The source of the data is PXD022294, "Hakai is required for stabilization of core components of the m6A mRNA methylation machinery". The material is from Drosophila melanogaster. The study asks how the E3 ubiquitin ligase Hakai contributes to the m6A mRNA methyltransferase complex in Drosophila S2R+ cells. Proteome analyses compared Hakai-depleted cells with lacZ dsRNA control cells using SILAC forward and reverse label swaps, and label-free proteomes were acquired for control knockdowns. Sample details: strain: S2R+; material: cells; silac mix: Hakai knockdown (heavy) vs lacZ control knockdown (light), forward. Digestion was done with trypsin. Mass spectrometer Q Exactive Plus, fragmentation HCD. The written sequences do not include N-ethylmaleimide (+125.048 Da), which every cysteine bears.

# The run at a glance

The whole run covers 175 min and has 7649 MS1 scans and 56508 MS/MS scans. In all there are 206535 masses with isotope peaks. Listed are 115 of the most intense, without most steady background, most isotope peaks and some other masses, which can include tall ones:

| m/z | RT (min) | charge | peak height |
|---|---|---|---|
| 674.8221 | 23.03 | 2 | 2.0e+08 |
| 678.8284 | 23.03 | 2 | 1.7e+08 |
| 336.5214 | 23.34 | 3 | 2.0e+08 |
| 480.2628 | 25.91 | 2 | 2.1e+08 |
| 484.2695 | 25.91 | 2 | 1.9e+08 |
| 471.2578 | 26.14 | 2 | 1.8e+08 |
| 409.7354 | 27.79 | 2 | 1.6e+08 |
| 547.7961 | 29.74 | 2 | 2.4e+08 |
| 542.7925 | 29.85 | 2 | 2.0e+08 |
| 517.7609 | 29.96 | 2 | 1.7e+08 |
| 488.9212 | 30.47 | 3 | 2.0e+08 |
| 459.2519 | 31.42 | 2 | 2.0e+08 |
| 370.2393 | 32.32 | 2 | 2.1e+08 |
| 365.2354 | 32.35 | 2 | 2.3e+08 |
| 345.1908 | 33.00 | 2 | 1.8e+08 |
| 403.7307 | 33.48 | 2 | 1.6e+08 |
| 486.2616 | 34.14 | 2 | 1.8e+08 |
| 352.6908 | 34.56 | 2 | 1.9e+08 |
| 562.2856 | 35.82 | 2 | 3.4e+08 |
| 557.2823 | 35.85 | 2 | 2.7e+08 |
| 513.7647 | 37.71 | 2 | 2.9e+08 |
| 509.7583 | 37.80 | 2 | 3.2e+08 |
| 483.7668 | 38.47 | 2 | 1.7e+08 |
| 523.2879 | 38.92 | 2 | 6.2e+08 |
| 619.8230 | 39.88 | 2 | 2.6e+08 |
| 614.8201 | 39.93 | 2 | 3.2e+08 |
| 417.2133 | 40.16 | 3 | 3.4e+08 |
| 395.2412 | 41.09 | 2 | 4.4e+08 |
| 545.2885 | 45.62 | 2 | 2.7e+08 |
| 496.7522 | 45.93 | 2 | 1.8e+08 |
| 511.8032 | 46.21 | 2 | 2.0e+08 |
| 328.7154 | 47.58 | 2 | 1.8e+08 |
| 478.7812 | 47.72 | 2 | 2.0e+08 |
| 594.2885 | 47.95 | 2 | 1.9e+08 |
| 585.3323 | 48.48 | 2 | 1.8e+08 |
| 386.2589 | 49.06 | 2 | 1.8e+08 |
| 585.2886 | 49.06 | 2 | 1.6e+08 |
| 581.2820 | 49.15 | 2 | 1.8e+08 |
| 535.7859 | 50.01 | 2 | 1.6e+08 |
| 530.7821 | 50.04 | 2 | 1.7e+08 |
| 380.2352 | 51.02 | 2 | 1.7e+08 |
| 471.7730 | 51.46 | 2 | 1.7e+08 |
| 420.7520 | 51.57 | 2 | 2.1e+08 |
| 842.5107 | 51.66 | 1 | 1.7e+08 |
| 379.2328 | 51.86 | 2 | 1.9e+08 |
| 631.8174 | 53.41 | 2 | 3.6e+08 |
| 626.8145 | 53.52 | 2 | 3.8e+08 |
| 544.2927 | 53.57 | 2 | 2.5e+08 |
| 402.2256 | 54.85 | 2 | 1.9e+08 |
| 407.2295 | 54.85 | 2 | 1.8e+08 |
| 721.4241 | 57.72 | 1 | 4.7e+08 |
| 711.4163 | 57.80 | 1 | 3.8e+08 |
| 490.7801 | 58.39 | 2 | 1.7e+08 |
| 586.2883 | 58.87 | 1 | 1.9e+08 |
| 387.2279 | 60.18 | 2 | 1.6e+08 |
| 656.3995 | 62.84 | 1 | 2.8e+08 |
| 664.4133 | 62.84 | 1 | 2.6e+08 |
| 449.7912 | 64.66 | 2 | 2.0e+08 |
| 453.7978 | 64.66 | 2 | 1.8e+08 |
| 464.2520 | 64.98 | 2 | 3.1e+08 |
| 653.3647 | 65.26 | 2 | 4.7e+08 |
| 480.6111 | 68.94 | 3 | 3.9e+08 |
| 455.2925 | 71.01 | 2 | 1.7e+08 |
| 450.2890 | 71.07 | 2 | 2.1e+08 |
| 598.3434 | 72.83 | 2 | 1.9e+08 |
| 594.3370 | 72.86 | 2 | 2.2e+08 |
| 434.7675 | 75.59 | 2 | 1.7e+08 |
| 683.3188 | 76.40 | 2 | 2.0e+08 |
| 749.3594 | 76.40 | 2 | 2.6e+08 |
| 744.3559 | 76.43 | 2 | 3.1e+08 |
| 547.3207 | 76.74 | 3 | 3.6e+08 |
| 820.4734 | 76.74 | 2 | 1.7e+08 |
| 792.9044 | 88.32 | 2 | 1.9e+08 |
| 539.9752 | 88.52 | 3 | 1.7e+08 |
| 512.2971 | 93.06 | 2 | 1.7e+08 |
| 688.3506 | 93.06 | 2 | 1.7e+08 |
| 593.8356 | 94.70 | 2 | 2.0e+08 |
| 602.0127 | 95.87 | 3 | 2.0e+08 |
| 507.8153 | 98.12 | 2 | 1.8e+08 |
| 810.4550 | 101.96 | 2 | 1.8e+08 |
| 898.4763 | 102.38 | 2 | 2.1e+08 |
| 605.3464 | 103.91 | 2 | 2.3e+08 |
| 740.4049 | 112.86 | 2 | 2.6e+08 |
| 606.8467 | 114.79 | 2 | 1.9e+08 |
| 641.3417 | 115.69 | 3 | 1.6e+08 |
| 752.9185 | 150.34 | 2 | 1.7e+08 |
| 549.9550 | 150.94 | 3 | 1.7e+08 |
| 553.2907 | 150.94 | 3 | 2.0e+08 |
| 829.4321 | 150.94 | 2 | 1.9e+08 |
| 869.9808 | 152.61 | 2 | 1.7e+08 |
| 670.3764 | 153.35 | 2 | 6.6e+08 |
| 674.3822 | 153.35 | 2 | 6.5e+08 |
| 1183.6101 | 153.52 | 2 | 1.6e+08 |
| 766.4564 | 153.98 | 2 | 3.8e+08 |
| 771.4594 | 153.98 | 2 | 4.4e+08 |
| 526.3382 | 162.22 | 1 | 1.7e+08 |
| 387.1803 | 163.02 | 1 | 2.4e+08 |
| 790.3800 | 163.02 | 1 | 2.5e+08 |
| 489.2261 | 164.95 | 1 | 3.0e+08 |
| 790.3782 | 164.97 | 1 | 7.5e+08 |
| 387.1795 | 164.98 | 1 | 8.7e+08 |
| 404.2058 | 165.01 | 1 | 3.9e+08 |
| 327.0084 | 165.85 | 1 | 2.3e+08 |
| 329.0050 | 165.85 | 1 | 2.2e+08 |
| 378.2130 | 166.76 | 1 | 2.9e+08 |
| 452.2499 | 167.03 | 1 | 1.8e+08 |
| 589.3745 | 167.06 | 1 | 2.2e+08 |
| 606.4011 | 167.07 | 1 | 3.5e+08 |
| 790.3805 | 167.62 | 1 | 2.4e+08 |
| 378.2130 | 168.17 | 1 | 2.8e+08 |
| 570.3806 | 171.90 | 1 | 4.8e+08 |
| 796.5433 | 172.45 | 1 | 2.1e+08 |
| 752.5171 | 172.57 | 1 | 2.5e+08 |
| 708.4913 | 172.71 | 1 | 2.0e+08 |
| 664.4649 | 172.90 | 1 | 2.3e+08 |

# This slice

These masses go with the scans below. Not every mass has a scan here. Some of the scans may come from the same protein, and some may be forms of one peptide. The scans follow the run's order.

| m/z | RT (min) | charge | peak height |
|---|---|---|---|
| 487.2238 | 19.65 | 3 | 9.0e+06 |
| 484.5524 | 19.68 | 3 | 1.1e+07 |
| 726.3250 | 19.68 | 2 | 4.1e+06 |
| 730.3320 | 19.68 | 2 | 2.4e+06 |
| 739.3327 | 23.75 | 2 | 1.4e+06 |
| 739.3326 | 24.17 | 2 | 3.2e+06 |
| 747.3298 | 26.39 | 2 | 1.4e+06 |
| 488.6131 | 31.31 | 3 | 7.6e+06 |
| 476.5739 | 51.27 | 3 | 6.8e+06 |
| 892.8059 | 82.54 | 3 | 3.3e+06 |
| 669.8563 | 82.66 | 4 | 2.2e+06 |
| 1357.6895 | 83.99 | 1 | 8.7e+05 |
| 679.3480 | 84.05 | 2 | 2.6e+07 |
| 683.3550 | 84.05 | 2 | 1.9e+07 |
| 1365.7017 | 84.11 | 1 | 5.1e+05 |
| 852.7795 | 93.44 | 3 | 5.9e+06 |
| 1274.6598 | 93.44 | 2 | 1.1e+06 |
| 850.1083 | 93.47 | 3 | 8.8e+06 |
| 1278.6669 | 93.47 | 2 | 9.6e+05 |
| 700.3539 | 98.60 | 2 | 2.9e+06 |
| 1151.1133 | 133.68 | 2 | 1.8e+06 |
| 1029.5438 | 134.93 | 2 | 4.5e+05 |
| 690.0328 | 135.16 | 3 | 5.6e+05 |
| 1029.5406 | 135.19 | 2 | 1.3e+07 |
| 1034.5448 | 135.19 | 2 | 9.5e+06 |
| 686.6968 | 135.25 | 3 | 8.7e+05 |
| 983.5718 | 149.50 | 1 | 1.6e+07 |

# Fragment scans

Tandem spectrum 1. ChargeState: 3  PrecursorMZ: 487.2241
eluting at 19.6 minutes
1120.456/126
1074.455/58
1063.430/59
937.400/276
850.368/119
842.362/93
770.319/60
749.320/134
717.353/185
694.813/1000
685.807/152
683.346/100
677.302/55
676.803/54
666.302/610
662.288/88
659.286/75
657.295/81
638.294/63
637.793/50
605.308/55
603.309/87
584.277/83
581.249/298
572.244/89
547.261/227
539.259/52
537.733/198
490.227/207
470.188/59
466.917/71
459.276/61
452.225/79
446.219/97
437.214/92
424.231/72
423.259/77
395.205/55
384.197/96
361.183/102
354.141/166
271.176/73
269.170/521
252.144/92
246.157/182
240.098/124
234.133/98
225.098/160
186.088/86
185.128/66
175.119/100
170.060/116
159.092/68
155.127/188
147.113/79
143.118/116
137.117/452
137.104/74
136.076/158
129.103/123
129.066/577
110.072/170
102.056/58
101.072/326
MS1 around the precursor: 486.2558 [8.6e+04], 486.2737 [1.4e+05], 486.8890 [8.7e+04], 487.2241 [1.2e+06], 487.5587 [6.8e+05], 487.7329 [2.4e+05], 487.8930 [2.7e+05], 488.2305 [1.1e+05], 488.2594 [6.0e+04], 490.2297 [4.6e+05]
Assignment: AGGLSHSTSDYDNK[Label:13C(6)15N(2)] 99%
Protein: Sorting nexin (SH3PX1, Q9NCC3)
What each peak is:
y1 155.127
y2 269.170
y3 384.197
y4 547.261
y5 662.288
y6 749.320
y7 850.368
y8 937.400
y9 1074.455
y9^2 537.733
y10^2 581.249
y11^2 637.793
y12^2 666.302
y13^2 694.813
b2 129.066
b3 186.088
y1-H2O 137.117
y2-NH3 252.144
y10-H2O^2 572.244
y12-H2O^2 657.295
y13-H2O^2 685.807
a2 101.072
SH internal 225.098
GLSH internal 395.205
imm H 110.072
imm Y 136.076
y11^2 isotope 638.294

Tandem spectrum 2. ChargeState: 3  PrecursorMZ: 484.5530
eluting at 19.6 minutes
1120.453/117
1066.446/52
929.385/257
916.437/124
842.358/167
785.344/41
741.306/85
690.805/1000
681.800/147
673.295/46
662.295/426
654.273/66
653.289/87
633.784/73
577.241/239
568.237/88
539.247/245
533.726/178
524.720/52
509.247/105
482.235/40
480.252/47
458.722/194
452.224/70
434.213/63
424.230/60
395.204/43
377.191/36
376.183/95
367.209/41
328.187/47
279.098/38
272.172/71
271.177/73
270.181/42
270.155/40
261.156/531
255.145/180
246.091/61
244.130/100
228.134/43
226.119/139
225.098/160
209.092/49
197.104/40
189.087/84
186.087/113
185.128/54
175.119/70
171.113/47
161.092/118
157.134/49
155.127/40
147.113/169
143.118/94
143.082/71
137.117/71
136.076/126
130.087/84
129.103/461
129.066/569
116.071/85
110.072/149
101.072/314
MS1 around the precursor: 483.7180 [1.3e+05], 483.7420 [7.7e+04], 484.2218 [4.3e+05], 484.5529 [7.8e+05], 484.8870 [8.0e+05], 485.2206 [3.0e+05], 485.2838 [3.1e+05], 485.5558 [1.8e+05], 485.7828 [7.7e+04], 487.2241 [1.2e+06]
Relative to scan 1, the neutral mass is about 8.01 Da lighter. Recurring here: that scan's b2 and b3. Shifted by that mass: that scan's y1 to 147.113, y2 to 261.156, y3 to 376.183, y4 to 539.247, y5 to 654.273.
Assignment: AGGLSHSTSDYDNK 99%
Protein: Sorting nexin (SH3PX1, Q9NCC3)
What each peak is:
y1 147.113
y2 261.156
y3 376.183
y4 539.247
y5 654.273
y6 741.306
y7 842.358
y8 929.385
y9 1066.446
y9^2 533.726
y10^2 577.241
y11^2 633.784
y12^2 662.295
y13^2 690.805
b2 129.066
b3 186.087
y1-H2O 129.103
y1-NH3 130.087
y2-NH3 244.130
y9-H2O^2 524.720
y10-H2O^2 568.237
y12-H2O^2 653.289
y13-H2O^2 681.800
a2 101.072
GL-CO internal 143.118
ST-CO internal 161.092
GL internal 171.113
ST internal 189.087
SH-CO internal 197.104
SH internal 225.098
GGL internal 228.134
DY internal 279.098
GLSH internal 395.204
imm H 110.072
imm Y 136.076

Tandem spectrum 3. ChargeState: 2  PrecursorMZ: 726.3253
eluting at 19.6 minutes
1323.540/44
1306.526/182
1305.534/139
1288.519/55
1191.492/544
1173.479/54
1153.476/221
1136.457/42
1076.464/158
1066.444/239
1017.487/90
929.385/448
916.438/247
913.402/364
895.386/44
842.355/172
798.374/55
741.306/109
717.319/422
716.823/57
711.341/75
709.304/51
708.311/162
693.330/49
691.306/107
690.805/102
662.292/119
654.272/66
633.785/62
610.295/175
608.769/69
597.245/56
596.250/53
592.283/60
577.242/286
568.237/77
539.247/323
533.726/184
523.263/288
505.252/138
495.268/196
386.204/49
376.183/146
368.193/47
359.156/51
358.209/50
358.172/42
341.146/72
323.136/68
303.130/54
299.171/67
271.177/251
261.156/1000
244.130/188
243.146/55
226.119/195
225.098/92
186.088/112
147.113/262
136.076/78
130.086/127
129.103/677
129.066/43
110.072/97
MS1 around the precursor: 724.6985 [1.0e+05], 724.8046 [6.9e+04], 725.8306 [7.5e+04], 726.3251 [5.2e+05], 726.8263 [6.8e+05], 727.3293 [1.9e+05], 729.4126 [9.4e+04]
Same neutral mass as scan 2, in a different charge state and at about the same time. Recurring here: scan 2's y7, y8, y9, y9^2, y10^2, y11^2, y12^2 and y13^2.
Assignment: AGGLSHSTSDYDNK 99%
Protein: Sorting nexin (SH3PX1, Q9NCC3)
What each peak is:
y1 147.113
y2 261.156
y3 376.183
y4 539.247
y5 654.272
y6 741.306
y7 842.355
y8 929.385
y9 1066.444
y9^2 533.726
y10 1153.476
y10^2 577.242
y11^2 633.785
y12^2 662.292
y13^2 690.805
b2 129.066
b3 186.088
b4 299.171
b5 386.204
b6 523.263
b7 610.295
b8 711.341
b9 798.374
b10 913.402
b11 1076.464
b12 1191.492
b12^2 596.250
b13 1305.534
y1-H2O 129.103
y1-NH3 130.086
y2-H2O 243.146
y2-NH3 244.130
y3-H2O 358.172
y3-NH3 359.156
y10-NH3 1136.457
y10-H2O^2 568.237
b5-H2O 368.193
b6-H2O 505.252
b7-H2O 592.283
b8-H2O 693.330
b10-H2O 895.386
b12-H2O 1173.479
b13-NH3 1288.519
a4 271.177
a5 358.209
a6 495.268
prec-H2O^2 717.319
SH internal 225.098
imm H 110.072
imm Y 136.076
y13^2 isotope 691.306
b13 isotope 1306.526

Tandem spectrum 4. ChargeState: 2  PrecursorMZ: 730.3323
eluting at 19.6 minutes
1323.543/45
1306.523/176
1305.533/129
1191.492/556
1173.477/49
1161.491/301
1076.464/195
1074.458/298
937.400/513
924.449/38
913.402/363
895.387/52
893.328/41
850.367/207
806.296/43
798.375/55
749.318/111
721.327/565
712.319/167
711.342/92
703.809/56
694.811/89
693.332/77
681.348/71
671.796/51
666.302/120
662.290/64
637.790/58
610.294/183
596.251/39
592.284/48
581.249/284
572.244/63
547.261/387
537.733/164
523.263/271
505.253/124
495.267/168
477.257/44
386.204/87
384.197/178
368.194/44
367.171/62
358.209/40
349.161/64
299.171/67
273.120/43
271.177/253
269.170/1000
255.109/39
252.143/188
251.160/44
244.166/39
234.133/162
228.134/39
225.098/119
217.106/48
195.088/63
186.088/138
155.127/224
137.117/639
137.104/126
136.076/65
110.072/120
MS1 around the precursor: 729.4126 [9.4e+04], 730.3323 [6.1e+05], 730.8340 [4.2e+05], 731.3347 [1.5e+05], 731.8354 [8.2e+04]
Same neutral mass as scan 1, at another charge and at about the same time. The peaks in common include scan 1's y7, y8, y9, y9^2, y10^2, y11^2, y12^2 and y13^2.
Assignment: AGGLSHSTSDYDNK[Label:13C(6)15N(2)] 99%
Protein: Sorting nexin (SH3PX1, Q9NCC3)
What each peak is:
y1 155.127
y2 269.170
y3 384.197
y4 547.261
y5 662.290
y6 749.318
y7 850.367
y8 937.400
y9 1074.458
y9^2 537.733
y10 1161.491
y10^2 581.249
y11^2 637.790
y12^2 666.302
y13^2 694.811
b3 186.088
b4 299.171
b5 386.204
b6 523.263
b7 610.294
b8 711.342
b9 798.375
b10 913.402
b11 1076.464
b12 1191.492
b12^2 596.251
b13 1305.533
y1-H2O 137.117
y2-H2O 251.160
y2-NH3 252.143
y3-NH3 367.171
y10-H2O^2 572.244
b5-H2O 368.194
b6-H2O 505.253
b7-H2O 592.284
b8-H2O 693.332
b10-H2O 895.387
b12-H2O 1173.477
a4 271.177
a5 358.209
a6 495.267
prec-H2O^2 721.327
SH internal 225.098
GGL internal 228.134
imm H 110.072
imm Y 136.076

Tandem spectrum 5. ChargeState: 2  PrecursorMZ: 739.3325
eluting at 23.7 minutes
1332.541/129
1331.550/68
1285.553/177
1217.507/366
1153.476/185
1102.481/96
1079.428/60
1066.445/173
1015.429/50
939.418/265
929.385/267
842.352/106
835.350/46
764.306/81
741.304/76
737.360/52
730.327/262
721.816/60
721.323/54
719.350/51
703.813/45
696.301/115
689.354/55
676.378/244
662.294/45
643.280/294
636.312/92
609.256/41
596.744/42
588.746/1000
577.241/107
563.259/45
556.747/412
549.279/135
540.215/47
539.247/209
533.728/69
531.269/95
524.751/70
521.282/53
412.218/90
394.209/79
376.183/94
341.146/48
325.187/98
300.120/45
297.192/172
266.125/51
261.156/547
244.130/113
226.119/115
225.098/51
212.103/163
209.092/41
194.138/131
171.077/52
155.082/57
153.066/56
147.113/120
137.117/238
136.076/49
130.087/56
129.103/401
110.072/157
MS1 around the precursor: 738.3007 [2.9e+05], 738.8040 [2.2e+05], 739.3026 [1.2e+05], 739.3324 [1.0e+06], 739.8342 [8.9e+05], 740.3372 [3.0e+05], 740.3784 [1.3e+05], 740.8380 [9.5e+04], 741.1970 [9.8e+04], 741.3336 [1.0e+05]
Assignment: [Delta:H(2)C(2)]-AGGLSHSTSDYDNK 30% or other 70%
Protein: Sorting nexin (SH3PX1, Q9NCC3), if the peptide is right
What each peak is:
y1 147.113
y2 261.156
y3 376.183
y4 539.247
y6 741.304
y7 842.352
y8 929.385
y9 1066.445
y9^2 533.728
y10 1153.476
y10^2 577.241
y12^2 662.294
b2 155.082
b3 212.103
b4 325.187
b5 412.218
b6 549.279
b7 636.312
b8 737.360
b10 939.418
b11 1102.481
b12 1217.507
b12^2 609.256
b13 1331.550
y1-H2O 129.103
y1-NH3 130.087
y2-NH3 244.130
b5-H2O 394.209
b6-H2O 531.269
b8-H2O 719.350
a4 297.192
a6 521.282
prec-H2O^2 730.327
SH internal 225.098
imm H 110.072
imm Y 136.076

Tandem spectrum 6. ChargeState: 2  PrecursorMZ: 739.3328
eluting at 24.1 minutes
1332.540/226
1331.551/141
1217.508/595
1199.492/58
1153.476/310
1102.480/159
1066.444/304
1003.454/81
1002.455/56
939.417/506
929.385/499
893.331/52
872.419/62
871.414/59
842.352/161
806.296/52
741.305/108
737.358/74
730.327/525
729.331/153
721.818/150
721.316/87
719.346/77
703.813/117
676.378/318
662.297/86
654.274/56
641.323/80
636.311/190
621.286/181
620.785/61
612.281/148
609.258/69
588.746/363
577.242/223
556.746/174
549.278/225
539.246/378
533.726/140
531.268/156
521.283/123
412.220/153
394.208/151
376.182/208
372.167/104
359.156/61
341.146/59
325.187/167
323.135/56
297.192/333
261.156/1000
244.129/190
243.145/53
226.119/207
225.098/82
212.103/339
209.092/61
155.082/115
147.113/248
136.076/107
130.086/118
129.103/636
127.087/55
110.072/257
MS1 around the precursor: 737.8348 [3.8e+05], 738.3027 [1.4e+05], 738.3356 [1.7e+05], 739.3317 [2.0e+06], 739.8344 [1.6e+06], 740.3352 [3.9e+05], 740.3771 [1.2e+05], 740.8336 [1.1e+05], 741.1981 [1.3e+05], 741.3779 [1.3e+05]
Compared with scan 2, the neutral mass is about 26.01 Da heavier. Shared peaks include scan 2's y5, y6, y7, y8, y9, y9^2, y10^2 and y12^2. Shifted by that mass: that scan's b2 to 155.082, b3 to 212.103.
Assignment: [Delta:H(2)C(2)]-AGGLSHSTSDYDNK 50% or other 50%
Protein: Sorting nexin (SH3PX1, Q9NCC3), if the peptide is right
What each peak is:
y1 147.113
y2 261.156
y3 376.182
y4 539.246
y5 654.274
y6 741.305
y7 842.352
y8 929.385
y9 1066.444
y9^2 533.726
y10 1153.476
y10^2 577.242
y12^2 662.297
b2 155.082
b3 212.103
b4 325.187
b5 412.220
b6 549.278
b7 636.311
b8 737.358
b10 939.417
b11 1102.480
b12 1217.508
b12^2 609.258
b13 1331.551
y1-H2O 129.103
y1-NH3 130.086
y2-H2O 243.145
y2-NH3 244.129
y3-NH3 359.156
b5-H2O 394.208
b6-H2O 531.268
b8-H2O 719.346
b12-H2O 1199.492
a2 127.087
a4 297.192
a6 521.283
prec-H2O^2 730.327
SH internal 225.098
imm H 110.072
imm Y 136.076

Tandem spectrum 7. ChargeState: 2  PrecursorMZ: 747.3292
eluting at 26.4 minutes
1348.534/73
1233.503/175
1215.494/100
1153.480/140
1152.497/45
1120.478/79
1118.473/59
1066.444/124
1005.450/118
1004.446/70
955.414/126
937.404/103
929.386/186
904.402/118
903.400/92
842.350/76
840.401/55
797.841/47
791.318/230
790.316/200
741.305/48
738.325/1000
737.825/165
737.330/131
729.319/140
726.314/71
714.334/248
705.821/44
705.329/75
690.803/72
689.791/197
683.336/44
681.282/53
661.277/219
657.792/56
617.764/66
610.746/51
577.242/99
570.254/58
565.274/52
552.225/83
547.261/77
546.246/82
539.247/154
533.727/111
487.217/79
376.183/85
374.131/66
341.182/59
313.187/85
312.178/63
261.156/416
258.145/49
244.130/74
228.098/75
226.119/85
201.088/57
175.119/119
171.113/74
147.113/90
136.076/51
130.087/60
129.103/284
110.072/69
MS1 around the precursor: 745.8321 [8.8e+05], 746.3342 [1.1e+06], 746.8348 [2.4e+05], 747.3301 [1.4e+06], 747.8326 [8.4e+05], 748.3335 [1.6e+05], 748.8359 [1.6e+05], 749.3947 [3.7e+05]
Against scan 2, the neutral mass is about 42.01 Da heavier. Shared peaks include that scan's y4, y6, y7, y8, y9, y9^2, y10^2 and y13^2. Moved by the same mass: scan 2's b3 to 228.098.
Assignment: [Acetyl]-AGGLSHSTSDYDNK 85% or other 15%
Protein: Sorting nexin (SH3PX1, Q9NCC3)
What each peak is:
y1 147.113
y2 261.156
y3 376.183
y4 539.247
y6 741.305
y7 842.350
y8 929.386
y9 1066.444
y9^2 533.727
y10 1153.480
y10^2 577.242
y13^2 690.803
b3 228.098
b4 341.182
b6 565.274
b10 955.414
b11 1118.473
b12 1233.503
y1-H2O 129.103
y1-NH3 130.087
y2-NH3 244.130
b6-H2O 547.261
b10-H2O 937.404
b12-H2O 1215.494
a4 313.187
prec-H2O^2 738.325
GL internal 171.113
GLS internal 258.145
imm H 110.072
imm Y 136.076

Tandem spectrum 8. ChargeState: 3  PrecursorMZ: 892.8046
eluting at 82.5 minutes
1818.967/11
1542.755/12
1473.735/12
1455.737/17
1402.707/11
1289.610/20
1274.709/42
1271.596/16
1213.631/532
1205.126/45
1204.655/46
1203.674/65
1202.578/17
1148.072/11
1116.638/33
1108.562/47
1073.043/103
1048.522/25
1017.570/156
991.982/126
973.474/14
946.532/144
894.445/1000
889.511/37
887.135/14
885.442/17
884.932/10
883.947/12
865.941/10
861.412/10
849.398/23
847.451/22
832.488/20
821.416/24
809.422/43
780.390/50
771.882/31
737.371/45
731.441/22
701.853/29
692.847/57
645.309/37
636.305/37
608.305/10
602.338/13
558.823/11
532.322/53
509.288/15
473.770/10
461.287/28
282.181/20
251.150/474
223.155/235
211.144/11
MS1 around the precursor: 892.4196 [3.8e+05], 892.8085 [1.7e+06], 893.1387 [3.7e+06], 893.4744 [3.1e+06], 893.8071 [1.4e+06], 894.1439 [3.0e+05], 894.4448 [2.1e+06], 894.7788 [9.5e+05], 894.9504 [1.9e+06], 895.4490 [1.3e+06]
Assignment: HLPIAPNDDTQSLASVAGGTGAAGTVKK 99%
Protein: Sorting nexin (SH3PX1, Q9NCC3)
What each peak is:
y8 731.441
y9 832.488
y10 889.511
y11 946.532
y11^2 473.770
y12 1017.570
y12^2 509.288
y13 1116.638
y13^2 558.823
y14 1203.674
y14^2 602.338
y15 1274.709
y20 1818.967
y24^2 1108.562
y26^2 1213.631
y26^3 809.422
b2 251.150
b4 461.287
b5 532.322
b9 973.474
b11 1202.578
b12 1289.610
b12^2 645.309
b13 1402.707
b13^2 701.853
b14 1473.735
b14^2 737.371
b17^2 865.941
b18^2 894.445
y26-NH3^2 1205.126
b12-H2O 1271.596
b12-H2O^2 636.305
b13-H2O^2 692.847
b15-H2O 1542.755
b15-H2O^2 771.882
b16-H2O^2 821.416
b18-H2O^2 885.442
a2 223.155
prec-NH3^3 887.135
LP internal 211.144
PIA internal 282.181
PIAPND internal 608.305

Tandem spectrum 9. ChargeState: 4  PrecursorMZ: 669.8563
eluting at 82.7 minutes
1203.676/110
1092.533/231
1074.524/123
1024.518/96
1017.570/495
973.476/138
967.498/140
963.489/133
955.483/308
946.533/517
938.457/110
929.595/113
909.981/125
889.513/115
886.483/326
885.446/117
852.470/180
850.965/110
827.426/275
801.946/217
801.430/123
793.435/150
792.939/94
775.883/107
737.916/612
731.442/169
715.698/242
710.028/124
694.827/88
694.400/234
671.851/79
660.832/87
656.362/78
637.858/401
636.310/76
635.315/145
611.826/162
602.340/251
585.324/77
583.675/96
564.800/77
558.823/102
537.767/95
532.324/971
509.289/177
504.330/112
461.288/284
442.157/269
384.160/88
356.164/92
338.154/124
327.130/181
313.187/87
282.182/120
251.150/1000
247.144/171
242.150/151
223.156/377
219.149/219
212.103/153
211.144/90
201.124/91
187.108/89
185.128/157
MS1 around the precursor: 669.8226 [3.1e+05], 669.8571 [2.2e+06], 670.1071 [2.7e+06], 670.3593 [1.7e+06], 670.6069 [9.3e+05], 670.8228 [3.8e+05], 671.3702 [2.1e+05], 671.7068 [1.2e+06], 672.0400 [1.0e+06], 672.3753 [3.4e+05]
Same neutral mass as scan 8, at another charge and at about the same time. Recurring here: that scan's y8, y10, y11, y12, y12^2, y13^2, y14 and y14^2.
Assignment: HLPIAPNDDTQSLASVAGGTGAAGTVKK 99%
Protein: Sorting nexin (SH3PX1, Q9NCC3)
What each peak is:
y8 731.442
y10 889.513
y11 946.533
y12 1017.570
y12^2 509.289
y13^2 558.823
y14 1203.676
y14^2 602.340
y15^2 637.858
y16^2 694.400
y17^2 737.916
y18^2 801.946
y19^2 852.470
y20^2 909.981
y21^2 967.498
y22^2 1024.518
y23^3 715.698
b2 251.150
b4 461.288
b5 532.324
b9 973.476
b10 1074.524
b10^2 537.767
y18-H2O^2 792.939
y18-NH3^2 793.435
b12-H2O^2 636.310
b18-H2O^2 885.446
b24-H2O^2 1092.533
a2 223.156
a5 504.330
IA internal 185.128
SV internal 187.108
SL internal 201.124
LP internal 211.144
PN internal 212.103
PIA internal 282.182
PND internal 327.130
PNDD internal 442.157

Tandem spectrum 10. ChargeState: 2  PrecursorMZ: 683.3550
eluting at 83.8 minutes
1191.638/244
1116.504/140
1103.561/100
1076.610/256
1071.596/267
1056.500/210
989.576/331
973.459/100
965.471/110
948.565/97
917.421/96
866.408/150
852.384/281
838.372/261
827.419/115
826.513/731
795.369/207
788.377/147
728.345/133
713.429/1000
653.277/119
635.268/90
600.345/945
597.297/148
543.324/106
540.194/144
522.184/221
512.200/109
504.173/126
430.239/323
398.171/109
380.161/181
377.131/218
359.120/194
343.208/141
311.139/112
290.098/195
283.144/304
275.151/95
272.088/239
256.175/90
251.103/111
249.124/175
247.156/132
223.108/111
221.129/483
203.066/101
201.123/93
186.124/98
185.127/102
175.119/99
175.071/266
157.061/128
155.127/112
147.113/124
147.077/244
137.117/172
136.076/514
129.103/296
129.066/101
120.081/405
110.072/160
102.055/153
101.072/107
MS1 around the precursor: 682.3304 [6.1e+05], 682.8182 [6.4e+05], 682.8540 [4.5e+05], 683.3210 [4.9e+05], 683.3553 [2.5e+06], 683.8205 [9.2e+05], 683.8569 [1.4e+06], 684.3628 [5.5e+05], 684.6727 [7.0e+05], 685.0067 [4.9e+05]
Assignment: SSDSYILGLSSTK[Label:13C(6)15N(2)] 99%
Protein: Sorting nexin (SH3PX1, Q9NCC3)
What each peak is:
y1 155.127
y2 256.175
y3 343.208
y4 430.239
y5 543.324
y6 600.345
y7 713.429
y8 826.513
y9 989.576
y10 1076.610
y11 1191.638
b2 175.071
b3 290.098
b4 377.131
b5 540.194
b6 653.277
y1-H2O 137.117
b2-H2O 157.061
b3-H2O 272.088
b4-H2O 359.120
b5-H2O 522.184
b6-H2O 635.268
a2 147.077
a5 512.200
LS internal 201.123
SD internal 203.066
SY-CO internal 223.108
SY internal 251.103
imm Y 136.076

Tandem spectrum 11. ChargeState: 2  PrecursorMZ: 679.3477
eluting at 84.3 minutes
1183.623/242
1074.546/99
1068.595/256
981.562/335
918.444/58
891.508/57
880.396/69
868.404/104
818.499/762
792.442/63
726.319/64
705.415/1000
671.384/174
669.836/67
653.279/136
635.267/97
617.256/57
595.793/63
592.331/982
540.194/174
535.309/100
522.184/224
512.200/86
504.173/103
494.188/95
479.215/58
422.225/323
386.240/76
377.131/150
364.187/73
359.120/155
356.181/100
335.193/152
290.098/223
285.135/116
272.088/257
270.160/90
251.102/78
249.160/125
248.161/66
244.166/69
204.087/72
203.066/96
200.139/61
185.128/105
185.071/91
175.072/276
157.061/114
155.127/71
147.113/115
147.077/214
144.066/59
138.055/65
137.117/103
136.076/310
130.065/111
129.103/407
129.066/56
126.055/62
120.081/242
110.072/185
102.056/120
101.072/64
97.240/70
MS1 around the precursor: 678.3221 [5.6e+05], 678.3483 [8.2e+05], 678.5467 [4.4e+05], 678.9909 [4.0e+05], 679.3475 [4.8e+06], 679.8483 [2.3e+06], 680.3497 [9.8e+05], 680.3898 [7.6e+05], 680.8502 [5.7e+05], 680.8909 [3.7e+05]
Against scan 10, the neutral mass is about 8.01 Da lighter. The peaks in common include that scan's b2, b3, b4, b5 and b6. Moved by the same mass: scan 10's y1 to 147.113, y2 to 248.161, y3 to 335.193, y4 to 422.225, y5 to 535.309.
Assignment: SSDSYILGLSSTK 99%
Protein: Sorting nexin (SH3PX1, Q9NCC3)
What each peak is:
y1 147.113
y2 248.161
y3 335.193
y4 422.225
y5 535.309
y6 592.331
y7 705.415
y8 818.499
y9 981.562
y10 1068.595
y11 1183.623
b2 175.072
b3 290.098
b4 377.131
b5 540.194
b6 653.279
y1-H2O 129.103
b2-H2O 157.061
b3-H2O 272.088
b4-H2O 359.120
b5-H2O 522.184
b6-H2O 635.267
a2 147.077
a5 512.200
SD internal 203.066
SY internal 251.102
SYI internal 364.187
DSYI internal 479.215
imm Y 136.076

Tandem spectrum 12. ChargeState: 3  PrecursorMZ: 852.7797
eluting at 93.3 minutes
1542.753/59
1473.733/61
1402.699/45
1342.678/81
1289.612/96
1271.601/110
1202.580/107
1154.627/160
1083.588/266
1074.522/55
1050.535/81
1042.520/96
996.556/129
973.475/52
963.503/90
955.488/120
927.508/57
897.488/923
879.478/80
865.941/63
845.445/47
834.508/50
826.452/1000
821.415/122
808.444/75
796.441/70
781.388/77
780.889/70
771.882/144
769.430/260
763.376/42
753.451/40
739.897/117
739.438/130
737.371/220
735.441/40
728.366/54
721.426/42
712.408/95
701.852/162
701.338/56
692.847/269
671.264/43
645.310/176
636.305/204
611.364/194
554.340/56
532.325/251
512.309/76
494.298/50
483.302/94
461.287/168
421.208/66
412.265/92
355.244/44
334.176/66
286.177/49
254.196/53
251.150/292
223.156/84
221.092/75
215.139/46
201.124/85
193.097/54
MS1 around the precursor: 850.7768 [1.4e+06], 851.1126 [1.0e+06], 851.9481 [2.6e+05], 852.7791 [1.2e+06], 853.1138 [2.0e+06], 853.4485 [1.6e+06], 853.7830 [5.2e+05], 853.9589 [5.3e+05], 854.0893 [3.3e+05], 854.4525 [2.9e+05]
Compared with scan 8, this peptide measures about 120.07 Da lighter. Shared peaks include that scan's b11, b12, b12^2, b13, b13^2, b14, b14^2 and b17^2. Moved by the same mass: scan 8's y8 to 611.364 (y7 here), y9 to 712.408 (y8 here), y10 to 769.430 (y9 here), y11 to 826.452 (y10 here), y12 to 897.488 (y11 here).
Assignment: HLPIAPNDDTQSLASVAGGTGAAGTVK[Label:13C(6)15N(2)] 99%
Protein: Sorting nexin (SH3PX1, Q9NCC3)
What each peak is:
y2 254.196
y3 355.244
y4 412.265
y5 483.302
y6 554.340
y7 611.364
y8 712.408
y9 769.430
y10 826.452
y11 897.488
y12 996.556
y13 1083.588
y14 1154.627
b2 251.150
b4 461.287
b5 532.325
b9 973.475
b10 1074.522
b11 1202.580
b12 1289.612
b12^2 645.310
b13 1402.699
b13^2 701.852
b14 1473.733
b14^2 737.371
b15^2 780.889
b17^2 865.941
y10-H2O 808.444
y11-H2O 879.478
b12-H2O 1271.601
b12-H2O^2 636.305
b13-H2O^2 692.847
b14-H2O^2 728.366
b15-H2O 1542.753
b15-H2O^2 771.882
b16-H2O^2 821.415
a2 223.156
SL internal 201.124
PNDDTQ internal 671.264
b15^2 isotope 781.388

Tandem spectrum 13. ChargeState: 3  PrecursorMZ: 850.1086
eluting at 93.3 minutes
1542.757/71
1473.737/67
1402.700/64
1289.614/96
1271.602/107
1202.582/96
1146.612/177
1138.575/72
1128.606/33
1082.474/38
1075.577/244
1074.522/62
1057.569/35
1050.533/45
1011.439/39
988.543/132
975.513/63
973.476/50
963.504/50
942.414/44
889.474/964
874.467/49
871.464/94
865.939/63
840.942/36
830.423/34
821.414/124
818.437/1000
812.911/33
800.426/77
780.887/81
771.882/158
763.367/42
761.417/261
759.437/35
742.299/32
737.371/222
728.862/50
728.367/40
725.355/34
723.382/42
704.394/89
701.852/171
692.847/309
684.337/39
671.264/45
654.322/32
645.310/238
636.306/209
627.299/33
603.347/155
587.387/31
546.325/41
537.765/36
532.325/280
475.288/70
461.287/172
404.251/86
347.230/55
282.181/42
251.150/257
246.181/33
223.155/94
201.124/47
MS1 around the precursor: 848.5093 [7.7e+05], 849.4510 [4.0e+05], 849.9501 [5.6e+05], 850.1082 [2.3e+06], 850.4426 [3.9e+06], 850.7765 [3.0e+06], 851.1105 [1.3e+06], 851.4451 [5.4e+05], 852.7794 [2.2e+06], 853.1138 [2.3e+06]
Relative to scan 12, the neutral mass is about 8.01 Da lighter. Shared peaks include that scan's b12, b12^2, b13, b13^2, b14, b14^2, b15^2 and b17^2. Moved by the same mass: that scan's y2 to 246.181, y3 to 347.230, y4 to 404.251, y5 to 475.288, y6 to 546.325.
Assignment: HLPIAPNDDTQSLASVAGGTGAAGTVK 99%
Protein: Sorting nexin (SH3PX1, Q9NCC3)
What each peak is:
y2 246.181
y3 347.230
y4 404.251
y5 475.288
y6 546.325
y7 603.347
y8 704.394
y9 761.417
y10 818.437
y11 889.474
y12 988.543
y13 1075.577
y14 1146.612
b2 251.150
b4 461.287
b5 532.325
b9 973.476
b10 1074.522
b10^2 537.765
b11 1202.582
b12 1289.614
b12^2 645.310
b13 1402.700
b13^2 701.852
b14 1473.737
b14^2 737.371
b15^2 780.887
b16^2 830.423
b17^2 865.939
y10-H2O 800.426
y11-H2O 871.464
y13-H2O 1057.569
y14-H2O 1128.606
b12-H2O 1271.602
b12-H2O^2 636.306
b13-H2O^2 692.847
b14-H2O^2 728.367
b14-NH3^2 728.862
b15-H2O 1542.757
b15-H2O^2 771.882
b16-H2O^2 821.414
a2 223.155
SL internal 201.124
PIA internal 282.181
PNDDTQ internal 671.264

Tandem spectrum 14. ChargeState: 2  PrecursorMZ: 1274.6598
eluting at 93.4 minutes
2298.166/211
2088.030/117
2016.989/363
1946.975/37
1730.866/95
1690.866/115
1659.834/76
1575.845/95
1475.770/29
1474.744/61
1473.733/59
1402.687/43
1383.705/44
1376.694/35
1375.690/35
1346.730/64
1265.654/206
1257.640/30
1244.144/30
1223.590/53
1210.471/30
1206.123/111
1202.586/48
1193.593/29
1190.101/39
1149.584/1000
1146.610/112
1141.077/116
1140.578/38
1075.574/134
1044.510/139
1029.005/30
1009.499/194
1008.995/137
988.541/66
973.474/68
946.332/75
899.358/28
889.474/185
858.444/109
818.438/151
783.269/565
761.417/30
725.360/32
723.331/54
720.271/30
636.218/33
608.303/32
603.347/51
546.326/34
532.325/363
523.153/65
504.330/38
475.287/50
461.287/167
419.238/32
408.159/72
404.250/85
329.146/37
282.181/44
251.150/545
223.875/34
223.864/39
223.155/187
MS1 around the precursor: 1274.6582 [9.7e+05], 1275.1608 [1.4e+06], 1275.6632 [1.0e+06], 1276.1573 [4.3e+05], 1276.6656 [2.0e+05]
Same neutral mass as scan 13, in a different charge state and at about the same time. Recurring here: that scan's y6, y7, y9, y10, y11, y12, y13 and y14.
Assignment: HLPIAPNDDTQSLASVAGGTGAAGTVK 99%
Protein: Sorting nexin (SH3PX1, Q9NCC3)
What each peak is:
y4 404.250
y5 475.287
y6 546.326
y7 603.347
y9 761.417
y10 818.438
y11 889.474
y12 988.541
y13 1075.574
y14 1146.610
y16 1346.730
y18 1575.845
y19 1690.866
y22 2016.989
y22^2 1008.995
y23 2088.030
y23^2 1044.510
y25 2298.166
y25^2 1149.584
y26^2 1206.123
b2 251.150
b4 461.287
b5 532.325
b8 858.444
b9 973.474
b11 1202.586
b13 1402.687
b14 1473.733
b16 1659.834
b17 1730.866
y25-H2O^2 1140.578
y25-NH3^2 1141.077
b22-NH3^2 1029.005
a2 223.155
a5 504.330
prec-H2O^2 1265.654
PIA internal 282.181
PIAPND internal 608.303
y22^2 isotope 1009.499
b14 isotope 1474.744

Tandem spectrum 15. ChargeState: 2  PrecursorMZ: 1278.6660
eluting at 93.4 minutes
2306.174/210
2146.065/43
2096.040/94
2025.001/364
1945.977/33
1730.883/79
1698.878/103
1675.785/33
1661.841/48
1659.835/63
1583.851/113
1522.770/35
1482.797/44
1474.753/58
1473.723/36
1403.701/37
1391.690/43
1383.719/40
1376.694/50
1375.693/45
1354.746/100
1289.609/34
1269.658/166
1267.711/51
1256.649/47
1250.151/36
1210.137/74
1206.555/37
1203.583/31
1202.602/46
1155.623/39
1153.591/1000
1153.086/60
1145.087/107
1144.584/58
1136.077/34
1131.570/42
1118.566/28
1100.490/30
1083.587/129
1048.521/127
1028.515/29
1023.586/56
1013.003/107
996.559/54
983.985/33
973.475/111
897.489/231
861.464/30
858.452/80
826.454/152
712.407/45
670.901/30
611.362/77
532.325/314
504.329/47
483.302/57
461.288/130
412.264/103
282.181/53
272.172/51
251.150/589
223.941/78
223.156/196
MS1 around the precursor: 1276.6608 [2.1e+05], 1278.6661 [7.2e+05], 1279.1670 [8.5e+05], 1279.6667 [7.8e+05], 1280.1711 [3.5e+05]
The same neutral mass as scan 12, at another charge and at about the same time. Shared peaks include scan 12's y4, y5, y7, y8, y10, y11, y12 and y13.
Assignment: HLPIAPNDDTQSLASVAGGTGAAGTVK[Label:13C(6)15N(2)] 99%
Protein: Sorting nexin (SH3PX1, Q9NCC3)
What each peak is:
y4 412.264
y5 483.302
y7 611.362
y8 712.407
y10 826.454
y11 897.489
y12 996.559
y13 1083.587
y15 1267.711
y16 1354.746
y17 1482.797
y18 1583.851
y19 1698.878
y22 2025.001
y22^2 1013.003
y23 2096.040
y23^2 1048.521
y25 2306.174
y25^2 1153.591
y26^2 1210.137
b2 251.150
b4 461.288
b5 532.325
b8 858.452
b9 973.475
b12 1289.609
b14 1473.723
b16 1659.835
b17 1730.883
b20 1945.977
y25-H2O^2 1144.584
y25-NH3^2 1145.087
b22-H2O^2 1028.515
a2 223.156
a5 504.329
prec-H2O^2 1269.658
PIA internal 282.181

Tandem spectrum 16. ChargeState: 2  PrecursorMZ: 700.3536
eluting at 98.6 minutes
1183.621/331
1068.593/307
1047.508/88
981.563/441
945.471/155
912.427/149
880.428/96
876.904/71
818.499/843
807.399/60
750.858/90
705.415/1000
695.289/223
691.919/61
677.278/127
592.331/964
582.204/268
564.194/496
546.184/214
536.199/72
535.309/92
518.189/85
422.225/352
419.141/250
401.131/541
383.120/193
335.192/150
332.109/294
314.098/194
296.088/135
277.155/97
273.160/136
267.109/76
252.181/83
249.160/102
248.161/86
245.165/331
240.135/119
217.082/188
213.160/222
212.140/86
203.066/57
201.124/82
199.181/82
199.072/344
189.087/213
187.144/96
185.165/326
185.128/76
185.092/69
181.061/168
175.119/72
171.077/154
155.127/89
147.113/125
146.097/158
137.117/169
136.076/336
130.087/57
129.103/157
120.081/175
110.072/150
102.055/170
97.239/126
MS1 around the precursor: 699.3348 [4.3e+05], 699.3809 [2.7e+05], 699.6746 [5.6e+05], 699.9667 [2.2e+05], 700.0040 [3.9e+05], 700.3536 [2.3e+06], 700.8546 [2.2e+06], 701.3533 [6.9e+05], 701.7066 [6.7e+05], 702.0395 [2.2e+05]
Against scan 11, the neutral mass is about 42.01 Da heavier. Recurring here: that scan's y4, y5, y6, y7, y8, y9, y10 and y11. Moved by the same mass: that scan's b2 to 217.082, b3 to 332.109, b4 to 419.141, b5 to 582.204, b6 to 695.289.
Assignment: [Acetyl]-SSDSYILGLSSTK 85% or other 15%
Protein: Sorting nexin (SH3PX1, Q9NCC3)
What each peak is:
y1 147.113
y2 248.161
y3 335.192
y4 422.225
y5 535.309
y6 592.331
y7 705.415
y8 818.499
y9 981.563
y10 1068.593
y11 1183.621
b2 217.082
b3 332.109
b4 419.141
b5 582.204
b6 695.289
y1-H2O 129.103
y1-NH3 130.087
b2-H2O 199.072
b3-H2O 314.098
b4-H2O 401.131
b5-H2O 564.194
b6-H2O 677.278
b10-H2O 1047.508
a1 102.055
a2 189.087
LS internal 201.124
SD internal 203.066
YI-CO internal 249.160
YI internal 277.155
imm Y 136.076

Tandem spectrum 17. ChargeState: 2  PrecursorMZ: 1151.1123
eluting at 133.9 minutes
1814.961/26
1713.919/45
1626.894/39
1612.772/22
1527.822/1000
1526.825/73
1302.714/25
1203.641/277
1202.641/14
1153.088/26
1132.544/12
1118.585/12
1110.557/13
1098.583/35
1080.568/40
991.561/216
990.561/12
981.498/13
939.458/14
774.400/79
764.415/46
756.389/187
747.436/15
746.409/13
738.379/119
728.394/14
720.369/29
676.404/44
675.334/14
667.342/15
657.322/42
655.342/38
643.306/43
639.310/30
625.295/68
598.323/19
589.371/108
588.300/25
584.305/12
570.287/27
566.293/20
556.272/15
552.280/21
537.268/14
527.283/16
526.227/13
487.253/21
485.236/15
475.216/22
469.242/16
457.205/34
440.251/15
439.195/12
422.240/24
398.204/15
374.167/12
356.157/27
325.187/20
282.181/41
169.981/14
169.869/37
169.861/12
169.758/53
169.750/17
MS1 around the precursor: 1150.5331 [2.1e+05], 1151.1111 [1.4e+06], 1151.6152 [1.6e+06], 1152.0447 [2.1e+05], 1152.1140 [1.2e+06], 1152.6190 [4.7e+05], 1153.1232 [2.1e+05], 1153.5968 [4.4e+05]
Assignment: LSASGATSVPQVPDPFASPPLPR[Label:13C(6)15N(4)] 99%
Protein: Sorting nexin (SH3PX1, Q9NCC3)
What each peak is:
y2 282.181
y5 589.371
y6 676.404
y7 747.436
y9 991.561
y11 1203.641
y12 1302.714
y14 1527.822
y14^2 764.415
y15 1626.894
y16 1713.919
y17 1814.961
b6 487.253
b7 588.300
b8 675.334
b9 774.400
b12 1098.583
b5-H2O 398.204
b6-H2O 469.242
b7-H2O 570.287
b8-H2O 657.322
b9-H2O 756.389
b11-H2O 981.498
b12-H2O 1080.568
a9 746.409
VPQ internal 325.187
PQVP internal 422.240
PQVPD internal 537.268

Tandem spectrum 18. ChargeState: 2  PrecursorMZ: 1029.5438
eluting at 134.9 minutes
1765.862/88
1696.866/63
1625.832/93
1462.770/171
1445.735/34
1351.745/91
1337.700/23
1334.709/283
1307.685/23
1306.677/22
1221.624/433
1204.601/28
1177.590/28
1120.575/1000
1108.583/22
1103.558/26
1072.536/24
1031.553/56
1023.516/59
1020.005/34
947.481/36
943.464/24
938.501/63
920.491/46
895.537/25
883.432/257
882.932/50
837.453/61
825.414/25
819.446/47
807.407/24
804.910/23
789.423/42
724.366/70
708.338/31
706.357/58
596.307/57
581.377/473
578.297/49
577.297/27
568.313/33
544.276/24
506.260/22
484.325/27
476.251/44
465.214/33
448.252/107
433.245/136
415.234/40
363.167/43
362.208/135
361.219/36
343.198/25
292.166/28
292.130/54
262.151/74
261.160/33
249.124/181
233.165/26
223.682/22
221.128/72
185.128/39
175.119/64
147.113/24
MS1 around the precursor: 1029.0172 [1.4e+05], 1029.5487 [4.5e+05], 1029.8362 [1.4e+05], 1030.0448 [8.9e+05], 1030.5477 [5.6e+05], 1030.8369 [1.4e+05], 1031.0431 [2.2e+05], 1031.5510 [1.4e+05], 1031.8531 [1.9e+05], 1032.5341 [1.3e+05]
Assignment: TFIAYQLTPSFNNISVSR 99%
Protein: Sorting nexin (SH3PX1, Q9NCC3)
What each peak is:
y1 175.119
y2 262.151
y3 361.219
y4 448.252
y7 789.423
y9 1023.516
y10 1120.575
y11 1221.624
y12 1334.709
y13 1462.770
y14 1625.832
y15 1696.866
b2 249.124
b3 362.208
b4 433.245
b5 596.307
b6 724.366
b7 837.453
b8 938.501
y10-NH3 1103.558
y11-NH3 1204.601
y13-NH3 1445.735
y14-NH3^2 804.910
b4-H2O 415.234
b5-H2O 578.297
b6-H2O 706.357
b7-H2O 819.446
b8-H2O 920.491
a2 221.128
a5 568.313
IA internal 185.128
FI-CO internal 233.165
FI internal 261.160
YQ internal 292.130
QLT internal 343.198
AYQ internal 363.167
IAYQ internal 476.251
YQLT internal 506.260

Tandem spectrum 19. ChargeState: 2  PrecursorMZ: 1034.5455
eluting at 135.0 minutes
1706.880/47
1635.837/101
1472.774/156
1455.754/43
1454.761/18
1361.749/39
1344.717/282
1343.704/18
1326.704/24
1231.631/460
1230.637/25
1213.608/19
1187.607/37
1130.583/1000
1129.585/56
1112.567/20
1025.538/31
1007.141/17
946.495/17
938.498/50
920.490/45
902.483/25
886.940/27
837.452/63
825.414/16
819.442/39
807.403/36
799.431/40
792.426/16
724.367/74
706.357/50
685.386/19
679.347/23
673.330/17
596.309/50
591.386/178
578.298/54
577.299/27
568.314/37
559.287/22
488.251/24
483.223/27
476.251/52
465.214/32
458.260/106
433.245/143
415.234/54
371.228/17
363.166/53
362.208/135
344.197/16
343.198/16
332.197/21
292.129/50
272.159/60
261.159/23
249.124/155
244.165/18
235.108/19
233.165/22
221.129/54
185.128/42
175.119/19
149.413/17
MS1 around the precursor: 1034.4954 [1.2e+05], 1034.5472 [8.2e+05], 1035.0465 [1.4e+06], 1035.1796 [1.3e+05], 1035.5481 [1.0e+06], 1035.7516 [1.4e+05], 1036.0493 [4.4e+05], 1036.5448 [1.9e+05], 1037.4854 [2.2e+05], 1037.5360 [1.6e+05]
Relative to scan 18, this peptide measures about 10.00 Da heavier. The peaks in common include that scan's b2, b3, b4, b5, b6, b7 and b8. Moved by the same mass: that scan's y1 to 185.128, y2 to 272.159, y3 to 371.228, y4 to 458.260, y7 to 799.431.
Assignment: TFIAYQLTPSFNNISVSR[Label:13C(6)15N(4)] 99%
Protein: Sorting nexin (SH3PX1, Q9NCC3)
What each peak is:
y1 185.128
y2 272.159
y3 371.228
y4 458.260
y6 685.386
y7 799.431
y8 946.495
y10 1130.583
y11 1231.631
y12 1344.717
y13 1472.774
y14 1635.837
y15 1706.880
b2 249.124
b3 362.208
b4 433.245
b5 596.309
b6 724.367
b7 837.452
b8 938.498
y10-H2O 1112.567
y12-H2O 1326.704
y13-H2O 1454.761
y13-NH3 1455.754
b3-H2O 344.197
b4-H2O 415.234
b5-H2O 578.298
b6-H2O 706.357
b7-H2O 819.442
b8-H2O 920.490
a2 221.129
a5 568.314
prec-H2O^2 1025.538
FI-CO internal 233.165
AY internal 235.108
FI internal 261.159
YQ internal 292.129
FIA internal 332.197
QLT internal 343.198
AYQ internal 363.166
IAYQ internal 476.251
PSFNNI internal 673.330

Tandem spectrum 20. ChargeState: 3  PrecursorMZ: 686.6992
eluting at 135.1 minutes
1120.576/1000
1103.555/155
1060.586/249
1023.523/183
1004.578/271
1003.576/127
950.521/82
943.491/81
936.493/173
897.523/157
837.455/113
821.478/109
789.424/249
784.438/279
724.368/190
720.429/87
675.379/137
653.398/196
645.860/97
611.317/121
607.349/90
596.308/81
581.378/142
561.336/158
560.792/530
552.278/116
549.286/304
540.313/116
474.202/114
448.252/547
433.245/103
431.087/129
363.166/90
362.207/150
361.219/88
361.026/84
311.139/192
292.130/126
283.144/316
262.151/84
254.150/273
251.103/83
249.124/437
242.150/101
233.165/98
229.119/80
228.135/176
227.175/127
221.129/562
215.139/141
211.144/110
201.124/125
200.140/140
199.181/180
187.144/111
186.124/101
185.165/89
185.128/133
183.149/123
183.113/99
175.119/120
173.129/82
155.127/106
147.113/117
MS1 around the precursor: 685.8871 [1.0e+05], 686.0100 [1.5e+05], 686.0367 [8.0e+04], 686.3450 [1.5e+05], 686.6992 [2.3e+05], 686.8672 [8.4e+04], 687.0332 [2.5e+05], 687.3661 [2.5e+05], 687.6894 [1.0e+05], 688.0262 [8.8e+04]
Same neutral mass as scan 18, in a different charge state and at about the same time. Shared peaks include that scan's b7, y1, y2, y3, y4, y7, y9 and y10.
Assignment: TFIAYQLTPSFNNISVSR 90%
Protein: Sorting nexin (SH3PX1, Q9NCC3)
What each peak is:
y1 175.119
y2 262.151
y3 361.219
y4 448.252
y5 561.336
y6 675.379
y7 789.424
y8 936.493
y9 1023.523
y10 1120.576
y10^2 560.792
y11^2 611.317
b2 249.124
b3 362.207
b4 433.245
b5 596.308
b6 724.368
b7 837.455
y10-NH3 1103.555
y10-NH3^2 552.278
a2 221.129
IS-CO internal 173.129
IS-H2O internal 183.113
IA internal 185.128
LT-CO internal 187.144
NI-CO internal 200.140
IS internal 201.124
LT internal 215.139
NI internal 228.135
QL internal 242.150
YQ internal 292.130
AYQ internal 363.166
Apparently also in the isolation window: YKPESDDLSAETIEAFLK (3+, m/z 686.01): y1 147.113, y5 607.349, y6 720.429, y7 821.478, y8 950.521

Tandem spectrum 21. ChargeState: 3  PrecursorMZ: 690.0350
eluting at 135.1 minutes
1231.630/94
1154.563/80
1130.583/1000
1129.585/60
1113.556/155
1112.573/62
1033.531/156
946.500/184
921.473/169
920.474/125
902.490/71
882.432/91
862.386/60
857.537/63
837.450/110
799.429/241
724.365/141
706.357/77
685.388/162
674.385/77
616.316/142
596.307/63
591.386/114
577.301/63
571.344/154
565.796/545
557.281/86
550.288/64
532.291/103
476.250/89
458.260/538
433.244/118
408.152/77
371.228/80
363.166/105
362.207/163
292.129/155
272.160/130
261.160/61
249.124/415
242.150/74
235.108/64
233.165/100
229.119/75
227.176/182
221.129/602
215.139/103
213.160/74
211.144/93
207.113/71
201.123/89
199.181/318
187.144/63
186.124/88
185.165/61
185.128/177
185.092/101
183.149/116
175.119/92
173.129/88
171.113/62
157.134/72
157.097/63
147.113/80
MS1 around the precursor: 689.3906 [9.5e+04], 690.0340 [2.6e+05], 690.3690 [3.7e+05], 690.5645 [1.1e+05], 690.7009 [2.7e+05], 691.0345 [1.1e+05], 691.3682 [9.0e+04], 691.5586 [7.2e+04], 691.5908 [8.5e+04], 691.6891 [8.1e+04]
The same neutral mass as scan 19, in a different charge state and at about the same time. The peaks in common include scan 19's y2, y3, y4, y6, y7, y8, y10 and y11.
Assignment: TFIAYQLTPSFNNISVSR[Label:13C(6)15N(4)] 90%
Protein: Sorting nexin (SH3PX1, Q9NCC3)
What each peak is:
y1 185.128
y2 272.160
y3 371.228
y4 458.260
y5 571.344
y6 685.388
y7 799.429
y8 946.500
y9 1033.531
y10 1130.583
y10^2 565.796
y11 1231.630
y11^2 616.316
b2 249.124
b3 362.207
b4 433.244
b5 596.307
b6 724.365
b7 837.450
y10-H2O 1112.573
y10-NH3 1113.556
y10-NH3^2 557.281
b6-H2O 706.357
b8-NH3 921.473
a2 221.129
PS-CO internal 157.097
IS-CO internal 173.129
PS internal 185.092
LT-CO internal 187.144
IS internal 201.123
AY-CO internal 207.113
LT internal 215.139
FI-CO internal 233.165
AY internal 235.108
QL internal 242.150
FI internal 261.160
YQ internal 292.129
AYQ internal 363.166
IAYQ internal 476.250

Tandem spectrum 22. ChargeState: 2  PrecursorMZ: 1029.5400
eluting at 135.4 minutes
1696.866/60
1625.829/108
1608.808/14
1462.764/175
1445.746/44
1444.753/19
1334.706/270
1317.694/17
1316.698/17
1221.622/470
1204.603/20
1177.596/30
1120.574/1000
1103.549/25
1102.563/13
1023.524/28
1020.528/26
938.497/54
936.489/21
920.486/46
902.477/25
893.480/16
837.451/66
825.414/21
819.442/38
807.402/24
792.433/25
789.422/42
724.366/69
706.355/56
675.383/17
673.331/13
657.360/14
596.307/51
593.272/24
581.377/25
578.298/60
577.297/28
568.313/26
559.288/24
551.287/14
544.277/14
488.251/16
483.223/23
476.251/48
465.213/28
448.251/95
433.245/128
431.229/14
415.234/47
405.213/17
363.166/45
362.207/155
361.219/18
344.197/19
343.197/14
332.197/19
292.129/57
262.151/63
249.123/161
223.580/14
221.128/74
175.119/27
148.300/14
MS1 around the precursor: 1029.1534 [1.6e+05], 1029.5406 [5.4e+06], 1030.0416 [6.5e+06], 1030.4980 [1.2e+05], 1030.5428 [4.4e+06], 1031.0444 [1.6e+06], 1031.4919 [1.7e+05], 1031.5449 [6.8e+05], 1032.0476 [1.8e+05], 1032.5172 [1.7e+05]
Same precursor as scan 18 and at about the same time. The peaks in common include scan 18's y7, y9, y10, y11, y12, y13, y14 and y15.
Assignment: TFIAYQLTPSFNNISVSR 99%
Protein: Sorting nexin (SH3PX1, Q9NCC3)
What each peak is:
y1 175.119
y2 262.151
y3 361.219
y4 448.251
y6 675.383
y7 789.422
y8 936.489
y9 1023.524
y10 1120.574
y11 1221.622
y12 1334.706
y13 1462.764
y14 1625.829
y15 1696.866
b2 249.123
b3 362.207
b4 433.245
b5 596.307
b6 724.366
b7 837.451
b8 938.497
y4-NH3 431.229
y10-H2O 1102.563
y10-NH3 1103.549
y11-NH3 1204.603
y12-H2O 1316.698
y13-H2O 1444.753
y13-NH3 1445.746
y14-NH3 1608.808
b3-H2O 344.197
b4-H2O 415.234
b5-H2O 578.298
b6-H2O 706.355
b7-H2O 819.442
b8-H2O 920.486
a2 221.128
a5 568.313
prec-H2O^2 1020.528
YQ internal 292.129
FIA internal 332.197
QLT internal 343.197
AYQ internal 363.166
YQL internal 405.213
IAYQ internal 476.251
PSFNNI internal 673.331
y12-H2O isotope 1317.694

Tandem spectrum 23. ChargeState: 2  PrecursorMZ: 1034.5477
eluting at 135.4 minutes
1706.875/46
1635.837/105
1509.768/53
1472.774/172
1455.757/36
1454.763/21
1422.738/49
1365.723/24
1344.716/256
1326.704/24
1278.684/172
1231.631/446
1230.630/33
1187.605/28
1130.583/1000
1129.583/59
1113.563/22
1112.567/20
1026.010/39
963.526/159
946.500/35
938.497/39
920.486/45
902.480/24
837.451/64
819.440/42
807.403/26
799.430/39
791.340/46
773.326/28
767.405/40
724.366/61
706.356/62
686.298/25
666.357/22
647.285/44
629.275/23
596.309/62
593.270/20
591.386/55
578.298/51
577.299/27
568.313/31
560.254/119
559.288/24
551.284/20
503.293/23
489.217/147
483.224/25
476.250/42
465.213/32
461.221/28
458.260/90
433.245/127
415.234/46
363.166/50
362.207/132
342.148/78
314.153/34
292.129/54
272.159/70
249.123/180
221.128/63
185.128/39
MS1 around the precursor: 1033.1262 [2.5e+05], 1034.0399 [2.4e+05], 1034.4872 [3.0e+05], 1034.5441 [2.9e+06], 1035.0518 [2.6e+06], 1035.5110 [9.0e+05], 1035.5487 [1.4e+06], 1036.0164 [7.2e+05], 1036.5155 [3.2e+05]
Same neutral mass as scan 21, in a different charge state and at about the same time. Recurring here: scan 21's b7, y1, y2, y4, y7, y8, y10 and y11.
Assignment: TFIAYQLTPSFNNISVSR[Label:13C(6)15N(4)] 99%
Protein: Sorting nexin (SH3PX1, Q9NCC3)
What each peak is:
y1 185.128
y2 272.159
y4 458.260
y7 799.430
y8 946.500
y10 1130.583
y11 1231.631
y12 1344.716
y13 1472.774
y14 1635.837
y15 1706.875
b2 249.123
b3 362.207
b4 433.245
b5 596.309
b6 724.366
b7 837.451
b8 938.497
y10-H2O 1112.567
y10-NH3 1113.563
y12-H2O 1326.704
y13-H2O 1454.763
y13-NH3 1455.757
b4-H2O 415.234
b5-H2O 578.298
b6-H2O 706.356
b7-H2O 819.440
b8-H2O 920.486
a2 221.128
a5 568.313
YQ internal 292.129
AYQ internal 363.166
IAYQ internal 476.250

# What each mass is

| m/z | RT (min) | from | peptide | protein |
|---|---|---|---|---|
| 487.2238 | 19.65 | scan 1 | AGGLSHSTSDYDNK[Label:13C(6)15N(2)] | SH3PX1 |
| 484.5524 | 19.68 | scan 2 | AGGLSHSTSDYDNK | SH3PX1 |
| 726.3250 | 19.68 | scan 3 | AGGLSHSTSDYDNK | SH3PX1 |
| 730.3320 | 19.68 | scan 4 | AGGLSHSTSDYDNK[Label:13C(6)15N(2)] | SH3PX1 |
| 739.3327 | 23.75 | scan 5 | [Delta:H(2)C(2)]-AGGLSHSTSDYDNK (only a guess) | SH3PX1, if the peptide is right |
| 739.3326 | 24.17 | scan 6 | [Delta:H(2)C(2)]-AGGLSHSTSDYDNK (uncertain) | SH3PX1, if the peptide is right |
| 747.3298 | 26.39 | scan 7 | [Acetyl]-AGGLSHSTSDYDNK | SH3PX1 |
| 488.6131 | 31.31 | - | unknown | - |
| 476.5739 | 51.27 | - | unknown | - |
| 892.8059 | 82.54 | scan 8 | HLPIAPNDDTQSLASVAGGTGAAGTVKK | SH3PX1 |
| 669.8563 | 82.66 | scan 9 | HLPIAPNDDTQSLASVAGGTGAAGTVKK | SH3PX1 |
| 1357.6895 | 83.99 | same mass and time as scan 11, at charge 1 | SSDSYILGLSSTK | SH3PX1 |
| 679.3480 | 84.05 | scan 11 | SSDSYILGLSSTK | SH3PX1 |
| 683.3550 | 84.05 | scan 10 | SSDSYILGLSSTK[Label:13C(6)15N(2)] | SH3PX1 |
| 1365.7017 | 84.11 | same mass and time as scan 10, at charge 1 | SSDSYILGLSSTK[Label:13C(6)15N(2)] | SH3PX1 |
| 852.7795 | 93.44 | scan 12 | HLPIAPNDDTQSLASVAGGTGAAGTVK[Label:13C(6)15N(2)] | SH3PX1 |
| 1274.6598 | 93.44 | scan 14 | HLPIAPNDDTQSLASVAGGTGAAGTVK | SH3PX1 |
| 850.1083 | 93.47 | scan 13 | HLPIAPNDDTQSLASVAGGTGAAGTVK | SH3PX1 |
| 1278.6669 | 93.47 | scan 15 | HLPIAPNDDTQSLASVAGGTGAAGTVK[Label:13C(6)15N(2)] | SH3PX1 |
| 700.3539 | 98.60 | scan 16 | [Acetyl]-SSDSYILGLSSTK | SH3PX1 |
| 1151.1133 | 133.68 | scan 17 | LSASGATSVPQVPDPFASPPLPR[Label:13C(6)15N(4)] | SH3PX1 |
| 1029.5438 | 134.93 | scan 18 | TFIAYQLTPSFNNISVSR | SH3PX1 |
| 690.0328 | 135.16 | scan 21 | TFIAYQLTPSFNNISVSR[Label:13C(6)15N(4)] | SH3PX1 |
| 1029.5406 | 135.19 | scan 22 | TFIAYQLTPSFNNISVSR | SH3PX1 |
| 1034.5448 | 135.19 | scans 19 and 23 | TFIAYQLTPSFNNISVSR[Label:13C(6)15N(4)] | SH3PX1 |
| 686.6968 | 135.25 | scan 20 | TFIAYQLTPSFNNISVSR | SH3PX1 |
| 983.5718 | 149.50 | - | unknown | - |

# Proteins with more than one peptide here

- Scans 1, 2, 3, 4, 7, 8, 9, 10, 11, 12, 13, 14, 15, 16, 17, 18, 19, 20, 21, 22 and 23: 6 peptides of Sorting nexin (SH3PX1, Q9NCC3). These scans cover residues 68-90, 132-173, 179-191 and 237-254 of its 565 residues. Scans 5 and 6 may belong here too.